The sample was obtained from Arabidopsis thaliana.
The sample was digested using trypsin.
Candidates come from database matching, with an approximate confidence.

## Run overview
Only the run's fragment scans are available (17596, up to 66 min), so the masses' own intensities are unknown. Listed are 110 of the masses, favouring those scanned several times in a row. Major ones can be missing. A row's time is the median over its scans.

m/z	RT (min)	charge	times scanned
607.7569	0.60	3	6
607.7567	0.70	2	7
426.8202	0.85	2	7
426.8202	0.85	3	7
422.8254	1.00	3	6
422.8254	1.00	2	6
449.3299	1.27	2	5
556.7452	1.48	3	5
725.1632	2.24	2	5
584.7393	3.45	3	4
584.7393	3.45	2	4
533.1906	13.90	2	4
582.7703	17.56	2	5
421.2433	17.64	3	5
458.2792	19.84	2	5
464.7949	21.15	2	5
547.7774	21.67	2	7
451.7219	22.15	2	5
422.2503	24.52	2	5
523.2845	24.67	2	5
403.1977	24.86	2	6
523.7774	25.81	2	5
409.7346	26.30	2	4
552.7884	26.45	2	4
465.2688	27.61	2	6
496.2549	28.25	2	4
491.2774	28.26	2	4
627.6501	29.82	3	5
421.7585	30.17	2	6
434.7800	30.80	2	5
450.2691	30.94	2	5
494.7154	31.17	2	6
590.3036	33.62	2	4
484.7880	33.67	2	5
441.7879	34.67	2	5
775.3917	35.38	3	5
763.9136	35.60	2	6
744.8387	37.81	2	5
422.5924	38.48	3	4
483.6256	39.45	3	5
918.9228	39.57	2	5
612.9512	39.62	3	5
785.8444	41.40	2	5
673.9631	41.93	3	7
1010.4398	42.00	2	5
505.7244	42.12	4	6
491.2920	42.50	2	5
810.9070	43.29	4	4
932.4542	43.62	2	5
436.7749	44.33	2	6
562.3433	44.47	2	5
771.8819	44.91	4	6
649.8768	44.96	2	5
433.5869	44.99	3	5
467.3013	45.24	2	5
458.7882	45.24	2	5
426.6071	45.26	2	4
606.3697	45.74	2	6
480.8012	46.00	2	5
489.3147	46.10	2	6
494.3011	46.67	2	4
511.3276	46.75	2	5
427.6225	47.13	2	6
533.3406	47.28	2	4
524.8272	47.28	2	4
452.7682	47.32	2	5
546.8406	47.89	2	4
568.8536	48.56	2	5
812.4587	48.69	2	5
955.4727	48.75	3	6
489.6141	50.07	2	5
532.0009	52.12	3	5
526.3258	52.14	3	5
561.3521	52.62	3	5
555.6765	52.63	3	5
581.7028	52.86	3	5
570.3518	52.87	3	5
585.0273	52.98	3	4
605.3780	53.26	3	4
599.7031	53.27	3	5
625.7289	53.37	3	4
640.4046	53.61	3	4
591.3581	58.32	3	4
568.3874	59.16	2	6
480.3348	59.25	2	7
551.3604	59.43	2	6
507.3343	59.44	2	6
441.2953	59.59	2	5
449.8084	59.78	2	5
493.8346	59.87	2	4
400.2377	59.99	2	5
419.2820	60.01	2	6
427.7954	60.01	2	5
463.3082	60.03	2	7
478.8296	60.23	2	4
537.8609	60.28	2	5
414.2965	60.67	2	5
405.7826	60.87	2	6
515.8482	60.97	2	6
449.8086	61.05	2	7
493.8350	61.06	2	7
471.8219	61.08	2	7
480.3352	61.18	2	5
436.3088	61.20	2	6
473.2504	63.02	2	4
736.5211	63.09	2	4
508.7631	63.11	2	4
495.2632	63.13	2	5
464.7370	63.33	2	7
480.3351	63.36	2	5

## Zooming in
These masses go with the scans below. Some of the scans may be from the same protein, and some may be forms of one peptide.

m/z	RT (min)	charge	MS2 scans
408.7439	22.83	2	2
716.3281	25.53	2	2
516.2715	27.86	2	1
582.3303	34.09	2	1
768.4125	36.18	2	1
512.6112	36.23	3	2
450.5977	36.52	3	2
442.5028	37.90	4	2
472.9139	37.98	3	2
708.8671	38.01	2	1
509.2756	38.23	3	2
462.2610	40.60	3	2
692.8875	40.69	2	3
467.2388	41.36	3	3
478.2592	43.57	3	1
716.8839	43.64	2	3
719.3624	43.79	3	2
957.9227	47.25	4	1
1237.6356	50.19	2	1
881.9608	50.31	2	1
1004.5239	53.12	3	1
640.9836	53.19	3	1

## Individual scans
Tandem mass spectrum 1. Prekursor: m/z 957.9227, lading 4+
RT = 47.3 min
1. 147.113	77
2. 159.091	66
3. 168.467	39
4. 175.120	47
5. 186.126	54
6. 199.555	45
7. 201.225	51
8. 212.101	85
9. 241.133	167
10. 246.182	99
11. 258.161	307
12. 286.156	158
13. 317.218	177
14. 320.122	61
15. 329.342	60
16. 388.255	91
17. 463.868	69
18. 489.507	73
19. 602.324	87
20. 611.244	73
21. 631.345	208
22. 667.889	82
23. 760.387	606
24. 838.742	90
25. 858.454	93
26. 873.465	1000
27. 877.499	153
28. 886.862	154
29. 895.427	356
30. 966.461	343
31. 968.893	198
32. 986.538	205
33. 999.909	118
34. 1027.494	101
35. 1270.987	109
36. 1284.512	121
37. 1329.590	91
ID: WVPNSSADGMLSNSMHDNNYFGDESSIIENEAAVK
Probability: 0.90
Annotated peaks: 147.11 [y1], 246.18 [y2], 317.22 [y3], 388.26 [y4], 631.35 [y6], 760.39 [y7], 873.47 [y8], 286.16 [b2], 258.16 [a2], 212.10 [internal-PN], 320.12 [internal-FGD], 159.09 [imm. W]

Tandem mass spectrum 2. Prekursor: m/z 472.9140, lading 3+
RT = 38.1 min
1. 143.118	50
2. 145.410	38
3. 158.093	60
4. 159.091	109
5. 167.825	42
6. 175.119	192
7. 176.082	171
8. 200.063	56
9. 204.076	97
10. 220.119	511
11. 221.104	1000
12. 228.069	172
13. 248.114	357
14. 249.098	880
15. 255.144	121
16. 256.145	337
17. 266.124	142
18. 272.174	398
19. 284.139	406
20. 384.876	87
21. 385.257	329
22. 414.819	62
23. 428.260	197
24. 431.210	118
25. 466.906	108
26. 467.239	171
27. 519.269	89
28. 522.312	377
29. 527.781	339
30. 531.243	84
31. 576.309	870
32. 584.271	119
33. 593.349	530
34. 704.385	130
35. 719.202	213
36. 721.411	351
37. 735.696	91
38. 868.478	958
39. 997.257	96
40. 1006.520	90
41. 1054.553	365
ID: QHPWFQAHLPR
Probability: 0.99
Annotated peaks: 175.12 [y1], 272.17 [y2], 385.26 [y3], 522.31 [y4], 593.35 [y5], 721.41 [y6], 868.48 [y7], 1054.55 [y8], 527.78 [y8²⁺], 576.31 [y9²⁺], 266.12 [b2], 158.09 [y1-NH3], 255.14 [y2-NH3], 704.39 [y6-NH3], 519.27 [y8-NH3²⁺], 248.11 [b2-H2O], 249.10 [b2-NH3], 531.24 [b4-H2O], 466.91 [parent-H2O³⁺], 467.24 [parent-NH3³⁺], 256.15 [internal-PW-CO], 284.14 [internal-PW], 431.21 [internal-PWF], 159.09 [imm. W]

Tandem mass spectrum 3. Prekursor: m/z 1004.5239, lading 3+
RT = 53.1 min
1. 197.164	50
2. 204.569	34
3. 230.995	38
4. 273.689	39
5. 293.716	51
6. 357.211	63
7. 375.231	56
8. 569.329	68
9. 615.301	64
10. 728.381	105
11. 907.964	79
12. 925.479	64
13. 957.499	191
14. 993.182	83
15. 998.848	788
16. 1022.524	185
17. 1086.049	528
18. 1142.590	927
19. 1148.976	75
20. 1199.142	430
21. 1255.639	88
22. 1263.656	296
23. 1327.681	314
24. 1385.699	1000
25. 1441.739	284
ID: KIDEEILQEVINMGFDRNHLIESLR
Probability: 0.90
Annotated peaks: 375.23 [y3], 569.33 [y9²⁺], 907.96 [y15²⁺], 957.50 [y16²⁺], 1086.05 [y18²⁺], 1142.59 [y19²⁺], 1199.14 [y20²⁺], 1263.66 [y21²⁺], 1385.70 [y23²⁺], 357.21 [b3], 615.30 [b5], 728.38 [b6], 998.85 [parent-NH3³⁺]

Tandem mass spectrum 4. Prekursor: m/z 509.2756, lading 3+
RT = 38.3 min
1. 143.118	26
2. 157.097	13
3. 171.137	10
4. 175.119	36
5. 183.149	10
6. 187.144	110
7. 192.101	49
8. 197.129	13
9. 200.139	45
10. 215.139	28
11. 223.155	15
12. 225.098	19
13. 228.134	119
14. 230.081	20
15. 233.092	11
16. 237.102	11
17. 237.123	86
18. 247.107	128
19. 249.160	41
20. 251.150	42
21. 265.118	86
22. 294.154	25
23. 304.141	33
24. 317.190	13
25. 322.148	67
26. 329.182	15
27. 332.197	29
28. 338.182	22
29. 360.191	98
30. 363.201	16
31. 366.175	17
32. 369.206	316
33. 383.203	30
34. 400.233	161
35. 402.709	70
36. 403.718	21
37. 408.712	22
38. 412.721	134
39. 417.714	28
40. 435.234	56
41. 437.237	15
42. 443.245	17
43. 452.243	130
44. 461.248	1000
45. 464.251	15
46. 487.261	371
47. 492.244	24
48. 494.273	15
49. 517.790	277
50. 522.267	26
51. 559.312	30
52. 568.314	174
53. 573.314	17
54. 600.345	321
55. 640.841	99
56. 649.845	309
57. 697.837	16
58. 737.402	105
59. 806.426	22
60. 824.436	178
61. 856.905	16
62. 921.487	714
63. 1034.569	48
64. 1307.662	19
ID: GGIYTLPSHLSPGAR
Probability: 0.99
Annotated peaks: 175.12 [y1], 400.23 [y4], 487.26 [y5], 600.35 [y6], 737.40 [y7], 369.21 [y7²⁺], 824.44 [y8], 412.72 [y8²⁺], 921.49 [y9], 461.25 [y9²⁺], 1034.57 [y10], 517.79 [y10²⁺], 568.31 [y11²⁺], 649.85 [y12²⁺], 228.13 [b3], 492.24 [b5], 640.84 [b13²⁺], 383.20 [y4-NH3], 806.43 [y8-H2O], 403.72 [y8-H2O²⁺], 452.24 [y9-H2O²⁺], 559.31 [y11-H2O²⁺], 200.14 [a3], 464.25 [a5], 187.14 [internal-TL-CO], 197.13 [internal-TL-H2O], 215.14 [internal-TL], 223.16 [internal-HL-CO], 225.10 [internal-SH], 237.12 [internal-YT-CO], 247.11 [internal-YT-H2O], 251.15 [internal-HL], 265.12 [internal-YT], 304.14 [internal-PSH-H2O], 322.15 [internal-PSH], 338.18 [internal-SHL], 435.23 [internal-LPSH], 522.27 [internal-PSHLS]

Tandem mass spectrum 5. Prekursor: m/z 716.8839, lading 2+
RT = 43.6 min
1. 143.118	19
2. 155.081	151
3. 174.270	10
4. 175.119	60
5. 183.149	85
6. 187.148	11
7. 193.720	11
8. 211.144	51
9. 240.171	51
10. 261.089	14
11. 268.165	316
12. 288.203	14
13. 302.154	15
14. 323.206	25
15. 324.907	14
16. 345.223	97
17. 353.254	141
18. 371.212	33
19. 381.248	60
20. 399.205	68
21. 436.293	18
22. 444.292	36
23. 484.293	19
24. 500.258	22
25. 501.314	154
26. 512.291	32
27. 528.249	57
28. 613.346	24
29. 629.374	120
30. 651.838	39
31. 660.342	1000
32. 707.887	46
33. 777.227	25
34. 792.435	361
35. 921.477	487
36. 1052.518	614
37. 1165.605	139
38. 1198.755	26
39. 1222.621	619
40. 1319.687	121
ID: LPGLMEYQGVGLR
Probability: 0.99
Annotated peaks: 175.12 [y1], 288.20 [y2], 345.22 [y3], 444.29 [y4], 501.31 [y5], 629.37 [y6], 792.44 [y7], 921.48 [y8], 1052.52 [y9], 1165.61 [y10], 1222.62 [y11], 1319.69 [y12], 660.34 [y12²⁺], 211.14 [b2], 268.17 [b3], 381.25 [b4], 512.29 [b5], 484.29 [y5-NH3], 183.15 [a2], 240.17 [a3], 353.25 [a4], 707.89 [parent-H2O²⁺], 155.08 [internal-PG], 261.09 [internal-ME], 302.15 [internal-GLM], 399.21 [internal-PGLM], 528.25 [internal-PGLME]

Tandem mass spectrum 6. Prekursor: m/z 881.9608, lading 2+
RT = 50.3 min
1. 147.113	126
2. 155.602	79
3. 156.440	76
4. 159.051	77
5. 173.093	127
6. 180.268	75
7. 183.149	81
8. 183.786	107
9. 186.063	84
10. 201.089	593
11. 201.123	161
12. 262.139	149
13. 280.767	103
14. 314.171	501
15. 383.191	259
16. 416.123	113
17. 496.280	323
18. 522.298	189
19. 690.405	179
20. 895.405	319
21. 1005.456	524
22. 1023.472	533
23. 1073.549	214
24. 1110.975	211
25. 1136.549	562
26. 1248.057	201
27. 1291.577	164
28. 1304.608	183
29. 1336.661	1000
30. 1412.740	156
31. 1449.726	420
ID: EALLSLLQEDEFIDK
Probability: 0.99
Annotated peaks: 147.11 [y1], 262.14 [y2], 522.30 [y4], 895.41 [y7], 1023.47 [y8], 1136.55 [y9], 1336.66 [y11], 1449.73 [y12], 201.09 [b2], 314.17 [b3], 1005.46 [y8-H2O], 496.28 [b5-H2O], 173.09 [a2], 201.12 [internal-LS]

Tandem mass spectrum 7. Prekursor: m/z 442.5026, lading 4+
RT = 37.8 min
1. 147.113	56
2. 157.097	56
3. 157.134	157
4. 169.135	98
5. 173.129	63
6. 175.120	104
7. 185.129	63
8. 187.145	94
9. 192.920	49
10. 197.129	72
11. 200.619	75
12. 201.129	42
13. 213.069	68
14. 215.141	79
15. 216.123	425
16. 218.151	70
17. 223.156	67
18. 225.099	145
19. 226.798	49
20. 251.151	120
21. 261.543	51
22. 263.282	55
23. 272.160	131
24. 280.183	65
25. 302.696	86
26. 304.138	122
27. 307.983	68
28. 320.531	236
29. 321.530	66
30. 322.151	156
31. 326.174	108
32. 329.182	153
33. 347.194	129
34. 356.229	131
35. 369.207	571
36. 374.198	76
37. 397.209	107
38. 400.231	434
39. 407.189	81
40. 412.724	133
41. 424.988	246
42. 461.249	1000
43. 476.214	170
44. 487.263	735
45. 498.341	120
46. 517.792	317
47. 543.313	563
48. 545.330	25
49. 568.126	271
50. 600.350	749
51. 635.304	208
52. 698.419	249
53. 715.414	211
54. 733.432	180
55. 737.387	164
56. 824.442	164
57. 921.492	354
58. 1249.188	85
Relative to scan 4, this peptide measures about 241.18 Da heavier. The peaks in common include that scan's y5, y6, y7²⁺, y8, y8²⁺, y9, y9²⁺ and y10²⁺. Shifted by that mass: scan 4's b5 to 733.43 (b7 here).
ID: IKGGIYTLPSHLSPGAR
Probability: 0.99
Annotated peaks: 175.12 [y1], 400.23 [y4], 200.62 [y4²⁺], 487.26 [y5], 600.35 [y6], 369.21 [y7²⁺], 824.44 [y8], 412.72 [y8²⁺], 921.49 [y9], 461.25 [y9²⁺], 517.79 [y10²⁺], 356.23 [b4], 733.43 [b7], 715.41 [b7-H2O], 187.15 [internal-TL-CO], 197.13 [internal-TL-H2O], 215.14 [internal-TL], 223.16 [internal-HL-CO], 225.10 [internal-SH], 251.15 [internal-HL], 322.15 [internal-PSH]

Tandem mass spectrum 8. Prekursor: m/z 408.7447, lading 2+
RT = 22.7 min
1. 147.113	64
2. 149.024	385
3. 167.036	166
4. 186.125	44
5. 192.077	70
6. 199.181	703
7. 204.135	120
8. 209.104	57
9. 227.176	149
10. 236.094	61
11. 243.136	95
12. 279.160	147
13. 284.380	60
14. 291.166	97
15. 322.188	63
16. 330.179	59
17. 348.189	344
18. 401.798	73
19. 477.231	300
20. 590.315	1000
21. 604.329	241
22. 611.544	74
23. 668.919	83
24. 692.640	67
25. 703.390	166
ID: LIIEGSGK
Probability: 0.99
Annotated peaks: 147.11 [y1], 204.14 [y2], 291.17 [y3], 348.19 [y4], 477.23 [y5], 590.32 [y6], 227.18 [b2], 186.13 [y2-H2O], 330.18 [y4-H2O], 199.18 [a2], 243.14 [internal-IE]

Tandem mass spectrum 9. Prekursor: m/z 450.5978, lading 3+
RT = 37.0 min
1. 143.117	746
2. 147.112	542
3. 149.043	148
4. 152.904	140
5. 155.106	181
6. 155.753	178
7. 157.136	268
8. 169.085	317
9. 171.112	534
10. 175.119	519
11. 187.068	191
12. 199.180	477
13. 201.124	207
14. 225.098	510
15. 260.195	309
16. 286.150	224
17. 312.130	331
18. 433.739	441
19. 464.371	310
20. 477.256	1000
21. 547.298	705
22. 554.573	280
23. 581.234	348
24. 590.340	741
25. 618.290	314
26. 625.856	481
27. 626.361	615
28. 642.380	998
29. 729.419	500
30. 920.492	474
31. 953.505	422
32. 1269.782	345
ID: VALISHSPGDIIK
Probability: 0.99
Annotated peaks: 147.11 [y1], 260.20 [y2], 642.38 [y6], 729.42 [y7], 433.74 [y8²⁺], 953.51 [y9], 477.26 [y9²⁺], 590.34 [y11²⁺], 625.86 [y12²⁺], 171.11 [b2], 143.12 [a2], 201.12 [internal-IS], 225.10 [internal-SH], 312.13 [internal-SHS], 626.36 [y12²⁺ isotope]

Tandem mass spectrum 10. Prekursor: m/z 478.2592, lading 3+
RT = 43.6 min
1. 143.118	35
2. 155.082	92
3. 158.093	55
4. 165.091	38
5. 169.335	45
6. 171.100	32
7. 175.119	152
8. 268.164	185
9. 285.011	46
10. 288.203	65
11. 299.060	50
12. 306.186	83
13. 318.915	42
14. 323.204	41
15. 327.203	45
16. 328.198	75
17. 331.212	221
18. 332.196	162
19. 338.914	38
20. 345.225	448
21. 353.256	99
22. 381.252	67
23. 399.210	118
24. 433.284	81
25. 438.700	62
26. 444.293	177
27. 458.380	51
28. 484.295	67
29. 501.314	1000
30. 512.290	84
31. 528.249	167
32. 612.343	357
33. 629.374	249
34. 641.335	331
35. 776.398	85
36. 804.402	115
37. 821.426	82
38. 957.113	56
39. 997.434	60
Same neutral mass as scan 5, in a different charge state and at about the same time. The peaks in common include scan 5's b4, b5, y1, y2, y3, y4, y5 and y6.
ID: LPGLMEYQGVGLR
Probability: 0.99
Annotated peaks: 175.12 [y1], 288.20 [y2], 345.23 [y3], 444.29 [y4], 501.31 [y5], 629.37 [y6], 268.16 [b3], 381.25 [b4], 512.29 [b5], 641.34 [b6], 804.40 [b7], 158.09 [y1-NH3], 328.20 [y3-NH3], 612.34 [y6-NH3], 353.26 [a4], 484.30 [a5], 776.40 [a7], 155.08 [internal-PG], 327.20 [internal-GVGL], 528.25 [internal-PGLME]

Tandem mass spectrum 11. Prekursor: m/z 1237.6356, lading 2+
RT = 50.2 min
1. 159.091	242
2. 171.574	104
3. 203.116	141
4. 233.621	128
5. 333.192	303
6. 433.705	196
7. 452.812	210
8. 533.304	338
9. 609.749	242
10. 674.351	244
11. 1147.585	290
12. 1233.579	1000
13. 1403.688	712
ID: VSWSLTGNLLAVSDGNNNVTVWK
Probability: 0.60
Alternatives: something unlisted (0.40)
Annotated peaks: 333.19 [y2], 533.30 [y4], 1233.58 [y11], 1403.69 [y13], 674.35 [b6], 159.09 [imm. W]

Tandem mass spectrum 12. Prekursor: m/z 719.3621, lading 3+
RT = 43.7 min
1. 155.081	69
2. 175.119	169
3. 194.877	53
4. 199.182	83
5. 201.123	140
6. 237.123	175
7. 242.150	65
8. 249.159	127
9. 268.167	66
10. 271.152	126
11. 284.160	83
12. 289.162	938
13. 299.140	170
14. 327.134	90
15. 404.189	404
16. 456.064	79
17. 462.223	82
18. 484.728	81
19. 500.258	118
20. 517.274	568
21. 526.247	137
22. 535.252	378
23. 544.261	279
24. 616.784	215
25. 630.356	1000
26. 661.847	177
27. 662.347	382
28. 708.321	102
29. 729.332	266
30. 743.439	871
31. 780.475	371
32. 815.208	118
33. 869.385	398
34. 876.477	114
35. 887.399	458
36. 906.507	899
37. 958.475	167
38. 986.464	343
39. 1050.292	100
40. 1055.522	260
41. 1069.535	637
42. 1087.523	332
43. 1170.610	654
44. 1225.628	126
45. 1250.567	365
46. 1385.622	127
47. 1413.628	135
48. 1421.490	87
ID: NRTQNDGTVTYYLILDNR
Probability: 0.99
Annotated peaks: 175.12 [y1], 289.16 [y2], 404.19 [y3], 517.27 [y4], 630.36 [y5], 743.44 [y6], 906.51 [y7], 1170.61 [y9], 271.15 [b2], 500.26 [b4], 729.33 [b6], 887.40 [b8], 986.46 [b9], 1087.52 [b10], 544.26 [b10²⁺], 1250.57 [b11], 1413.63 [b12], 299.14 [b5-NH3²⁺], 869.39 [b8-H2O], 484.73 [b9-H2O²⁺], 535.25 [b10-H2O²⁺], 616.78 [b11-H2O²⁺], 958.48 [a9], 201.12 [internal-TV], 327.13 [internal-YY]

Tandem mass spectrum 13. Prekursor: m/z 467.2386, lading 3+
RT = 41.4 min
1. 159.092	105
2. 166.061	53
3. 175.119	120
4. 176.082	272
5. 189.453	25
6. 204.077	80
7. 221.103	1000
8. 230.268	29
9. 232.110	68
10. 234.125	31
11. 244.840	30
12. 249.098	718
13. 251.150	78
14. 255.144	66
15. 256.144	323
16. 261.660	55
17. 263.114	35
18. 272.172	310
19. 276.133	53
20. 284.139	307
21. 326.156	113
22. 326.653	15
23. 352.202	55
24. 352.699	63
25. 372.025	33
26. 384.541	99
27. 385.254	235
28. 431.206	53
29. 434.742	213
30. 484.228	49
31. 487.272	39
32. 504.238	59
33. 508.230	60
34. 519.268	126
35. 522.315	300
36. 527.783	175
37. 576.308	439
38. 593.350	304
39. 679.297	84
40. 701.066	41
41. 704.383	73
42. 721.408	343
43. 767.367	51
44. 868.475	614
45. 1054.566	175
Compared with scan 2, the neutral mass is about 17.03 Da lighter. The peaks in common include scan 2's y3, y4, y5, y6, y7, y8, y8²⁺ and y9²⁺. Moved by the same mass: scan 2's b2 to 249.10.
ID: [Gln->pyro-Glu]-QHPWFQAHLPR
Probability: 0.99
Annotated peaks: 175.12 [y1], 272.17 [y2], 385.25 [y3], 522.32 [y4], 261.66 [y4²⁺], 593.35 [y5], 721.41 [y6], 868.48 [y7], 434.74 [y7²⁺], 1054.57 [y8], 527.78 [y8²⁺], 576.31 [y9²⁺], 384.54 [y9³⁺], 249.10 [b2], 679.30 [b5], 508.23 [b8²⁺], 255.14 [y2-NH3], 704.38 [y6-NH3], 352.70 [y6-NH3²⁺], 519.27 [y8-NH3²⁺], 221.10 [a2], 251.15 [internal-HL], 256.14 [internal-PW-CO], 276.13 [internal-FQ], 284.14 [internal-PW], 431.21 [internal-PWF], 484.23 [internal-FQAH], 159.09 [imm. W]

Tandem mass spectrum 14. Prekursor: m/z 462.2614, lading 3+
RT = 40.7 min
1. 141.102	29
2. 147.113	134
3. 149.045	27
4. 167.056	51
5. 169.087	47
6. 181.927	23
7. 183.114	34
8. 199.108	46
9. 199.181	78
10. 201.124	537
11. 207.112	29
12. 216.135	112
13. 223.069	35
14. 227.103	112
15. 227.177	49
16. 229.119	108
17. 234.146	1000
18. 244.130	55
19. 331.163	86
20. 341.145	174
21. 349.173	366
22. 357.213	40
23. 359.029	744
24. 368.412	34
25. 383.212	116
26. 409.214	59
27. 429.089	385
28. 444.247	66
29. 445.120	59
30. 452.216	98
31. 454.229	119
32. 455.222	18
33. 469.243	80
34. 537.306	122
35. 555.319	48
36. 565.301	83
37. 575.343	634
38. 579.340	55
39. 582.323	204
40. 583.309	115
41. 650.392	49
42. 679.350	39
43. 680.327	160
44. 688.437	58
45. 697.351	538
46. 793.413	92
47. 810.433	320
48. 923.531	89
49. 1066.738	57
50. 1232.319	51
ID: DLKPENLLLDSK
Probability: 0.99
Annotated peaks: 147.11 [y1], 234.15 [y2], 349.17 [y3], 575.34 [y5], 229.12 [b2], 357.21 [b3], 583.31 [b5], 697.35 [b6], 810.43 [b7], 923.53 [b8], 216.14 [y2-H2O], 331.16 [y3-H2O], 444.25 [y4-H2O], 565.30 [b5-H2O], 679.35 [b6-H2O], 680.33 [b6-NH3], 793.41 [b7-NH3], 201.12 [a2], 555.32 [a5], 199.11 [internal-PE-CO], 199.18 [internal-LL-CO], 227.10 [internal-PE], 227.18 [internal-LL], 341.15 [internal-PEN], 454.23 [internal-PENL], 469.24 [internal-KPEN]

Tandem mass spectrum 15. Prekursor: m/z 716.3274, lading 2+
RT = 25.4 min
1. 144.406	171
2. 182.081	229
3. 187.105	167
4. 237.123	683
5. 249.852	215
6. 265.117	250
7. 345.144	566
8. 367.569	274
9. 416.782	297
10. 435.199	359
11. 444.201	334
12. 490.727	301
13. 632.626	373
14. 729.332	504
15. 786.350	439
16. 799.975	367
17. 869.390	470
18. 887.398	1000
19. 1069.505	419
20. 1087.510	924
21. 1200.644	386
Against scan 12, this peptide measures about 724.42 Da lighter. Shared peaks include that scan's b6, b8 and b10. Moved by the same mass: that scan's y7 to 182.08 (y1 here).
ID: NRTQNDGTVTYY
Probability: 0.90
Annotated peaks: 182.08 [y1], 345.14 [y2], 729.33 [b6], 786.35 [b7], 887.40 [b8], 444.20 [b8²⁺], 1087.51 [b10], 869.39 [b8-H2O], 435.20 [b8-H2O²⁺], 1069.51 [b10-H2O], 237.12 [internal-TY-CO], 265.12 [internal-TY]

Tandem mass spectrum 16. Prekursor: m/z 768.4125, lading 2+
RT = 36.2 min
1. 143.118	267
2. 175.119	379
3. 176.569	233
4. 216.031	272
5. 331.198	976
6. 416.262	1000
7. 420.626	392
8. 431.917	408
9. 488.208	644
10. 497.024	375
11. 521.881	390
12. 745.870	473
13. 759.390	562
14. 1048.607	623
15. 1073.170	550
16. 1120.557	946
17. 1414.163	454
ID: TRDDKYLLDLQR
Probability: 0.90
Annotated peaks: 175.12 [y1], 416.26 [y3], 1048.61 [y8], 488.21 [b4], 1120.56 [b9]

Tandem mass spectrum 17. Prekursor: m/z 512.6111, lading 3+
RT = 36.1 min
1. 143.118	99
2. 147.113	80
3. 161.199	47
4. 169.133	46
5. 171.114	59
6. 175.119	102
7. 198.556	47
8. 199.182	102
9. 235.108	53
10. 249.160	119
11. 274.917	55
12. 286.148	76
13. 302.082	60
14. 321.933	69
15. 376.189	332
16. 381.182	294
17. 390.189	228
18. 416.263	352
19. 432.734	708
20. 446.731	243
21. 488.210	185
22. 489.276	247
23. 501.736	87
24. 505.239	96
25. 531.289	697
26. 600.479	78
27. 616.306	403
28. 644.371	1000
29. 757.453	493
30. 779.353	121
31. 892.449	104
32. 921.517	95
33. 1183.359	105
The same neutral mass as scan 16, in a different charge state and at about the same time. Shared peaks include scan 16's b4, y1 and y3.
ID: TRDDKYLLDLQR
Probability: 0.99
Annotated peaks: 175.12 [y1], 416.26 [y3], 531.29 [y4], 644.37 [y5], 757.45 [y6], 488.21 [b4], 616.31 [b5], 390.19 [b6²⁺], 892.45 [b7], 446.73 [b7²⁺], 286.15 [y2-NH3], 381.18 [b6-H2O²⁺]

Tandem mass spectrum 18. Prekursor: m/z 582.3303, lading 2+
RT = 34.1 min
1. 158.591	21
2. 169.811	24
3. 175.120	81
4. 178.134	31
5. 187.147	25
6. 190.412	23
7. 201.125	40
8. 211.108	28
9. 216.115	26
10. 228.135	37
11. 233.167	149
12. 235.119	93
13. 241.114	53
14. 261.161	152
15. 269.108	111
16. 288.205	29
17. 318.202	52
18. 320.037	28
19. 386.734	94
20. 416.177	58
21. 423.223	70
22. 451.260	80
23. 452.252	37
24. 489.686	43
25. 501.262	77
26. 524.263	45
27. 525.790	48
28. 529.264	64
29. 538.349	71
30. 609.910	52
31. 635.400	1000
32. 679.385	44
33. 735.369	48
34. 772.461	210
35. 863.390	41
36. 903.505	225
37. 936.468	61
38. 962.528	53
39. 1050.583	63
ID: LFMHPHIIR
Probability: 0.99
Annotated peaks: 175.12 [y1], 288.21 [y2], 538.35 [y4], 635.40 [y5], 318.20 [y5²⁺], 772.46 [y6], 386.73 [y6²⁺], 903.51 [y7], 452.25 [y7²⁺], 1050.58 [y8], 525.79 [y8²⁺], 261.16 [b2], 529.26 [b4], 233.17 [a2], 235.12 [internal-HP], 241.11 [internal-MH-CO], 269.11 [internal-MH], 416.18 [internal-FMH]

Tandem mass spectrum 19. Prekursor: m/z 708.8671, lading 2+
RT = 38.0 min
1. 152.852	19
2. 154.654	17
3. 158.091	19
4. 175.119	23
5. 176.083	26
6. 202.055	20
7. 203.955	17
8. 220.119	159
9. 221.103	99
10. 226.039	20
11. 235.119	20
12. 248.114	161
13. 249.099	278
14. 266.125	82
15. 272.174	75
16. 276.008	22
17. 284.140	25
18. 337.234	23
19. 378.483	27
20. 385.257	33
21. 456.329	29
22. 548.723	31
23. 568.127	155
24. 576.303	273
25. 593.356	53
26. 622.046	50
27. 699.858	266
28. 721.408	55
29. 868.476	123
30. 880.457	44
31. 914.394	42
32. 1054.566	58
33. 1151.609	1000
Same neutral mass as scan 2, in a different charge state and at about the same time. The peaks in common include that scan's y1, y2, y3, y5, y6, y7, y8 and y9²⁺.
ID: QHPWFQAHLPR
Probability: 0.99
Annotated peaks: 175.12 [y1], 272.17 [y2], 385.26 [y3], 593.36 [y5], 721.41 [y6], 868.48 [y7], 1054.57 [y8], 1151.61 [y9], 576.30 [y9²⁺], 266.13 [b2], 158.09 [y1-NH3], 248.11 [b2-H2O], 249.10 [b2-NH3], 699.86 [parent-H2O²⁺], 235.12 [internal-HP], 284.14 [internal-PW]

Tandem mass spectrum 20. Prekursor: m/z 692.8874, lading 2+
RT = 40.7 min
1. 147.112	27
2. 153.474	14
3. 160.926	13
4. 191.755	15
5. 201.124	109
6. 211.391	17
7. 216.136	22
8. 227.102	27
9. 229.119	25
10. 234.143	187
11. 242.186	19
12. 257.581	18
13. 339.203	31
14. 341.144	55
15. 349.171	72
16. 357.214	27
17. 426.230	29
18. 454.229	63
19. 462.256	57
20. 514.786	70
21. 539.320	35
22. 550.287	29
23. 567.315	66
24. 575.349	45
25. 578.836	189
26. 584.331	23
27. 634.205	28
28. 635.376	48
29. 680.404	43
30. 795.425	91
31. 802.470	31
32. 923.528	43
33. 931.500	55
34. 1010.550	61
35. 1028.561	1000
The same neutral mass as scan 14, at another charge and at about the same time. The peaks in common include scan 14's b2, b3, b8, y1, y2, y3 and y5.
ID: DLKPENLLLDSK
Probability: 0.99
Annotated peaks: 147.11 [y1], 234.14 [y2], 349.17 [y3], 462.26 [y4], 575.35 [y5], 802.47 [y7], 931.50 [y8], 1028.56 [y9], 514.79 [y9²⁺], 578.84 [y10²⁺], 635.38 [y11²⁺], 229.12 [b2], 357.21 [b3], 923.53 [b8], 216.14 [y2-H2O], 1010.55 [y9-H2O], 339.20 [b3-H2O], 567.32 [b10-H2O²⁺], 201.12 [a2], 227.10 [internal-PE], 242.19 [internal-LK], 341.14 [internal-PEN], 454.23 [internal-PENL], 680.40 [internal-PENLLL]

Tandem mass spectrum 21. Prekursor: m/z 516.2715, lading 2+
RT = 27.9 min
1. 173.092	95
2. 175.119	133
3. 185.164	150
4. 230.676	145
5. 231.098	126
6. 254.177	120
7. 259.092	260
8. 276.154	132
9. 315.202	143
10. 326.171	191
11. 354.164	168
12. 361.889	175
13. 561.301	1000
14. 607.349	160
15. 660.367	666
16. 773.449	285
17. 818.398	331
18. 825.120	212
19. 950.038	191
ID: EEIVSEVAR
Probability: 0.99
Annotated peaks: 175.12 [y1], 561.30 [y5], 660.37 [y6], 773.45 [y7], 259.09 [b2], 354.16 [b3-H2O], 231.10 [a2]

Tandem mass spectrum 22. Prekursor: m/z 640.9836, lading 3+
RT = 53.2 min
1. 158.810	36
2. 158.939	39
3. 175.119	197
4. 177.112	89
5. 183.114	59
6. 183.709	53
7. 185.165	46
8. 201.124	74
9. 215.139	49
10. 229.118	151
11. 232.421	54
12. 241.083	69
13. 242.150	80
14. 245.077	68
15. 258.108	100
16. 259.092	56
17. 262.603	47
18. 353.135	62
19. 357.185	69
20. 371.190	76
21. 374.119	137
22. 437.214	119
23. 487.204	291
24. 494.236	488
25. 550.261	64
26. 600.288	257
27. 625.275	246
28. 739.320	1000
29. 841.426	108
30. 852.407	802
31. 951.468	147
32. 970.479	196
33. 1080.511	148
ID: IDEEILQEVINMGFDR
Probability: 0.99
Annotated peaks: 175.12 [y1], 437.21 [y3], 494.24 [y4], 625.28 [y5], 739.32 [y6], 852.41 [y7], 951.47 [y8], 1080.51 [y9], 229.12 [b2], 487.20 [b4], 600.29 [b5], 841.43 [b7], 970.48 [b8], 201.12 [a2], 241.08 [internal-EE-H2O], 242.15 [internal-LQ], 245.08 [internal-DE], 258.11 [internal-QE], 259.09 [internal-EE], 371.19 [internal-LQE], 374.12 [internal-DEE]

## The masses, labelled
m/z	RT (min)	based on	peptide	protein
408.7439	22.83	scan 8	LIIEGSGK	SDF2
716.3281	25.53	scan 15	NRTQNDGTVTYY	KIN10
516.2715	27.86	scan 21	EEIVSEVAR	hypothetical protein (A0A7G2FFY4)
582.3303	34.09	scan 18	LFMHPHIIR	KIN10 (or a close relative)
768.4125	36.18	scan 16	TRDDKYLLDLQR	KIN10
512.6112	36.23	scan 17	TRDDKYLLDLQR	KIN10
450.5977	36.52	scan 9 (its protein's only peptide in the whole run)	VALISHSPGDIIK	BCE2 (rests on one peptide)
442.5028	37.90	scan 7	IKGGIYTLPSHLSPGAR	KIN10
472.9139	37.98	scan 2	QHPWFQAHLPR	KIN10
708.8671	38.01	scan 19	QHPWFQAHLPR	KIN10
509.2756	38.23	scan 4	GGIYTLPSHLSPGAR	KIN10
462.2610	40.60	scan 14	DLKPENLLLDSK	KIN10
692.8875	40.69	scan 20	DLKPENLLLDSK	KIN10
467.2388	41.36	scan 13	[Gln->pyro-Glu]-QHPWFQAHLPR	KIN10
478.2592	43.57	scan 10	LPGLMEYQGVGLR	KIN10
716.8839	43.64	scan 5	LPGLMEYQGVGLR	KIN10
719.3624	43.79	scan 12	NRTQNDGTVTYYLILDNR	KIN10
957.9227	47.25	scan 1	WVPNSSADGMLSNSMHDNNYFGDESSIIENEAAVK	KIN10
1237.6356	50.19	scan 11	VSWSLTGNLLAVSDGNNNVTVWK (uncertain)	SEC13A (or a close relative), if the peptide is right
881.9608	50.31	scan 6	EALLSLLQEDEFIDK	At1g08370
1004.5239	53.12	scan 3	KIDEEILQEVINMGFDRNHLIESLR	KIN10
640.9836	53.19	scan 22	IDEEILQEVINMGFDR	KIN10

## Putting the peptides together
- Scans 1, 2, 3, 4, 5, 7, 10, 12, 13, 14, 15, 16, 17, 18, 19, 20 and 22: 12 peptides of SNF1-related protein kinase catalytic subunit alpha KIN10 (KIN10, Q38997). These scans cover residues 73-81, 142-153, 229-245, 267-277, 292-334, 370-382, 431-465 and 479-490 of its 512 residues. 1 of the peptides could also come from a close relative.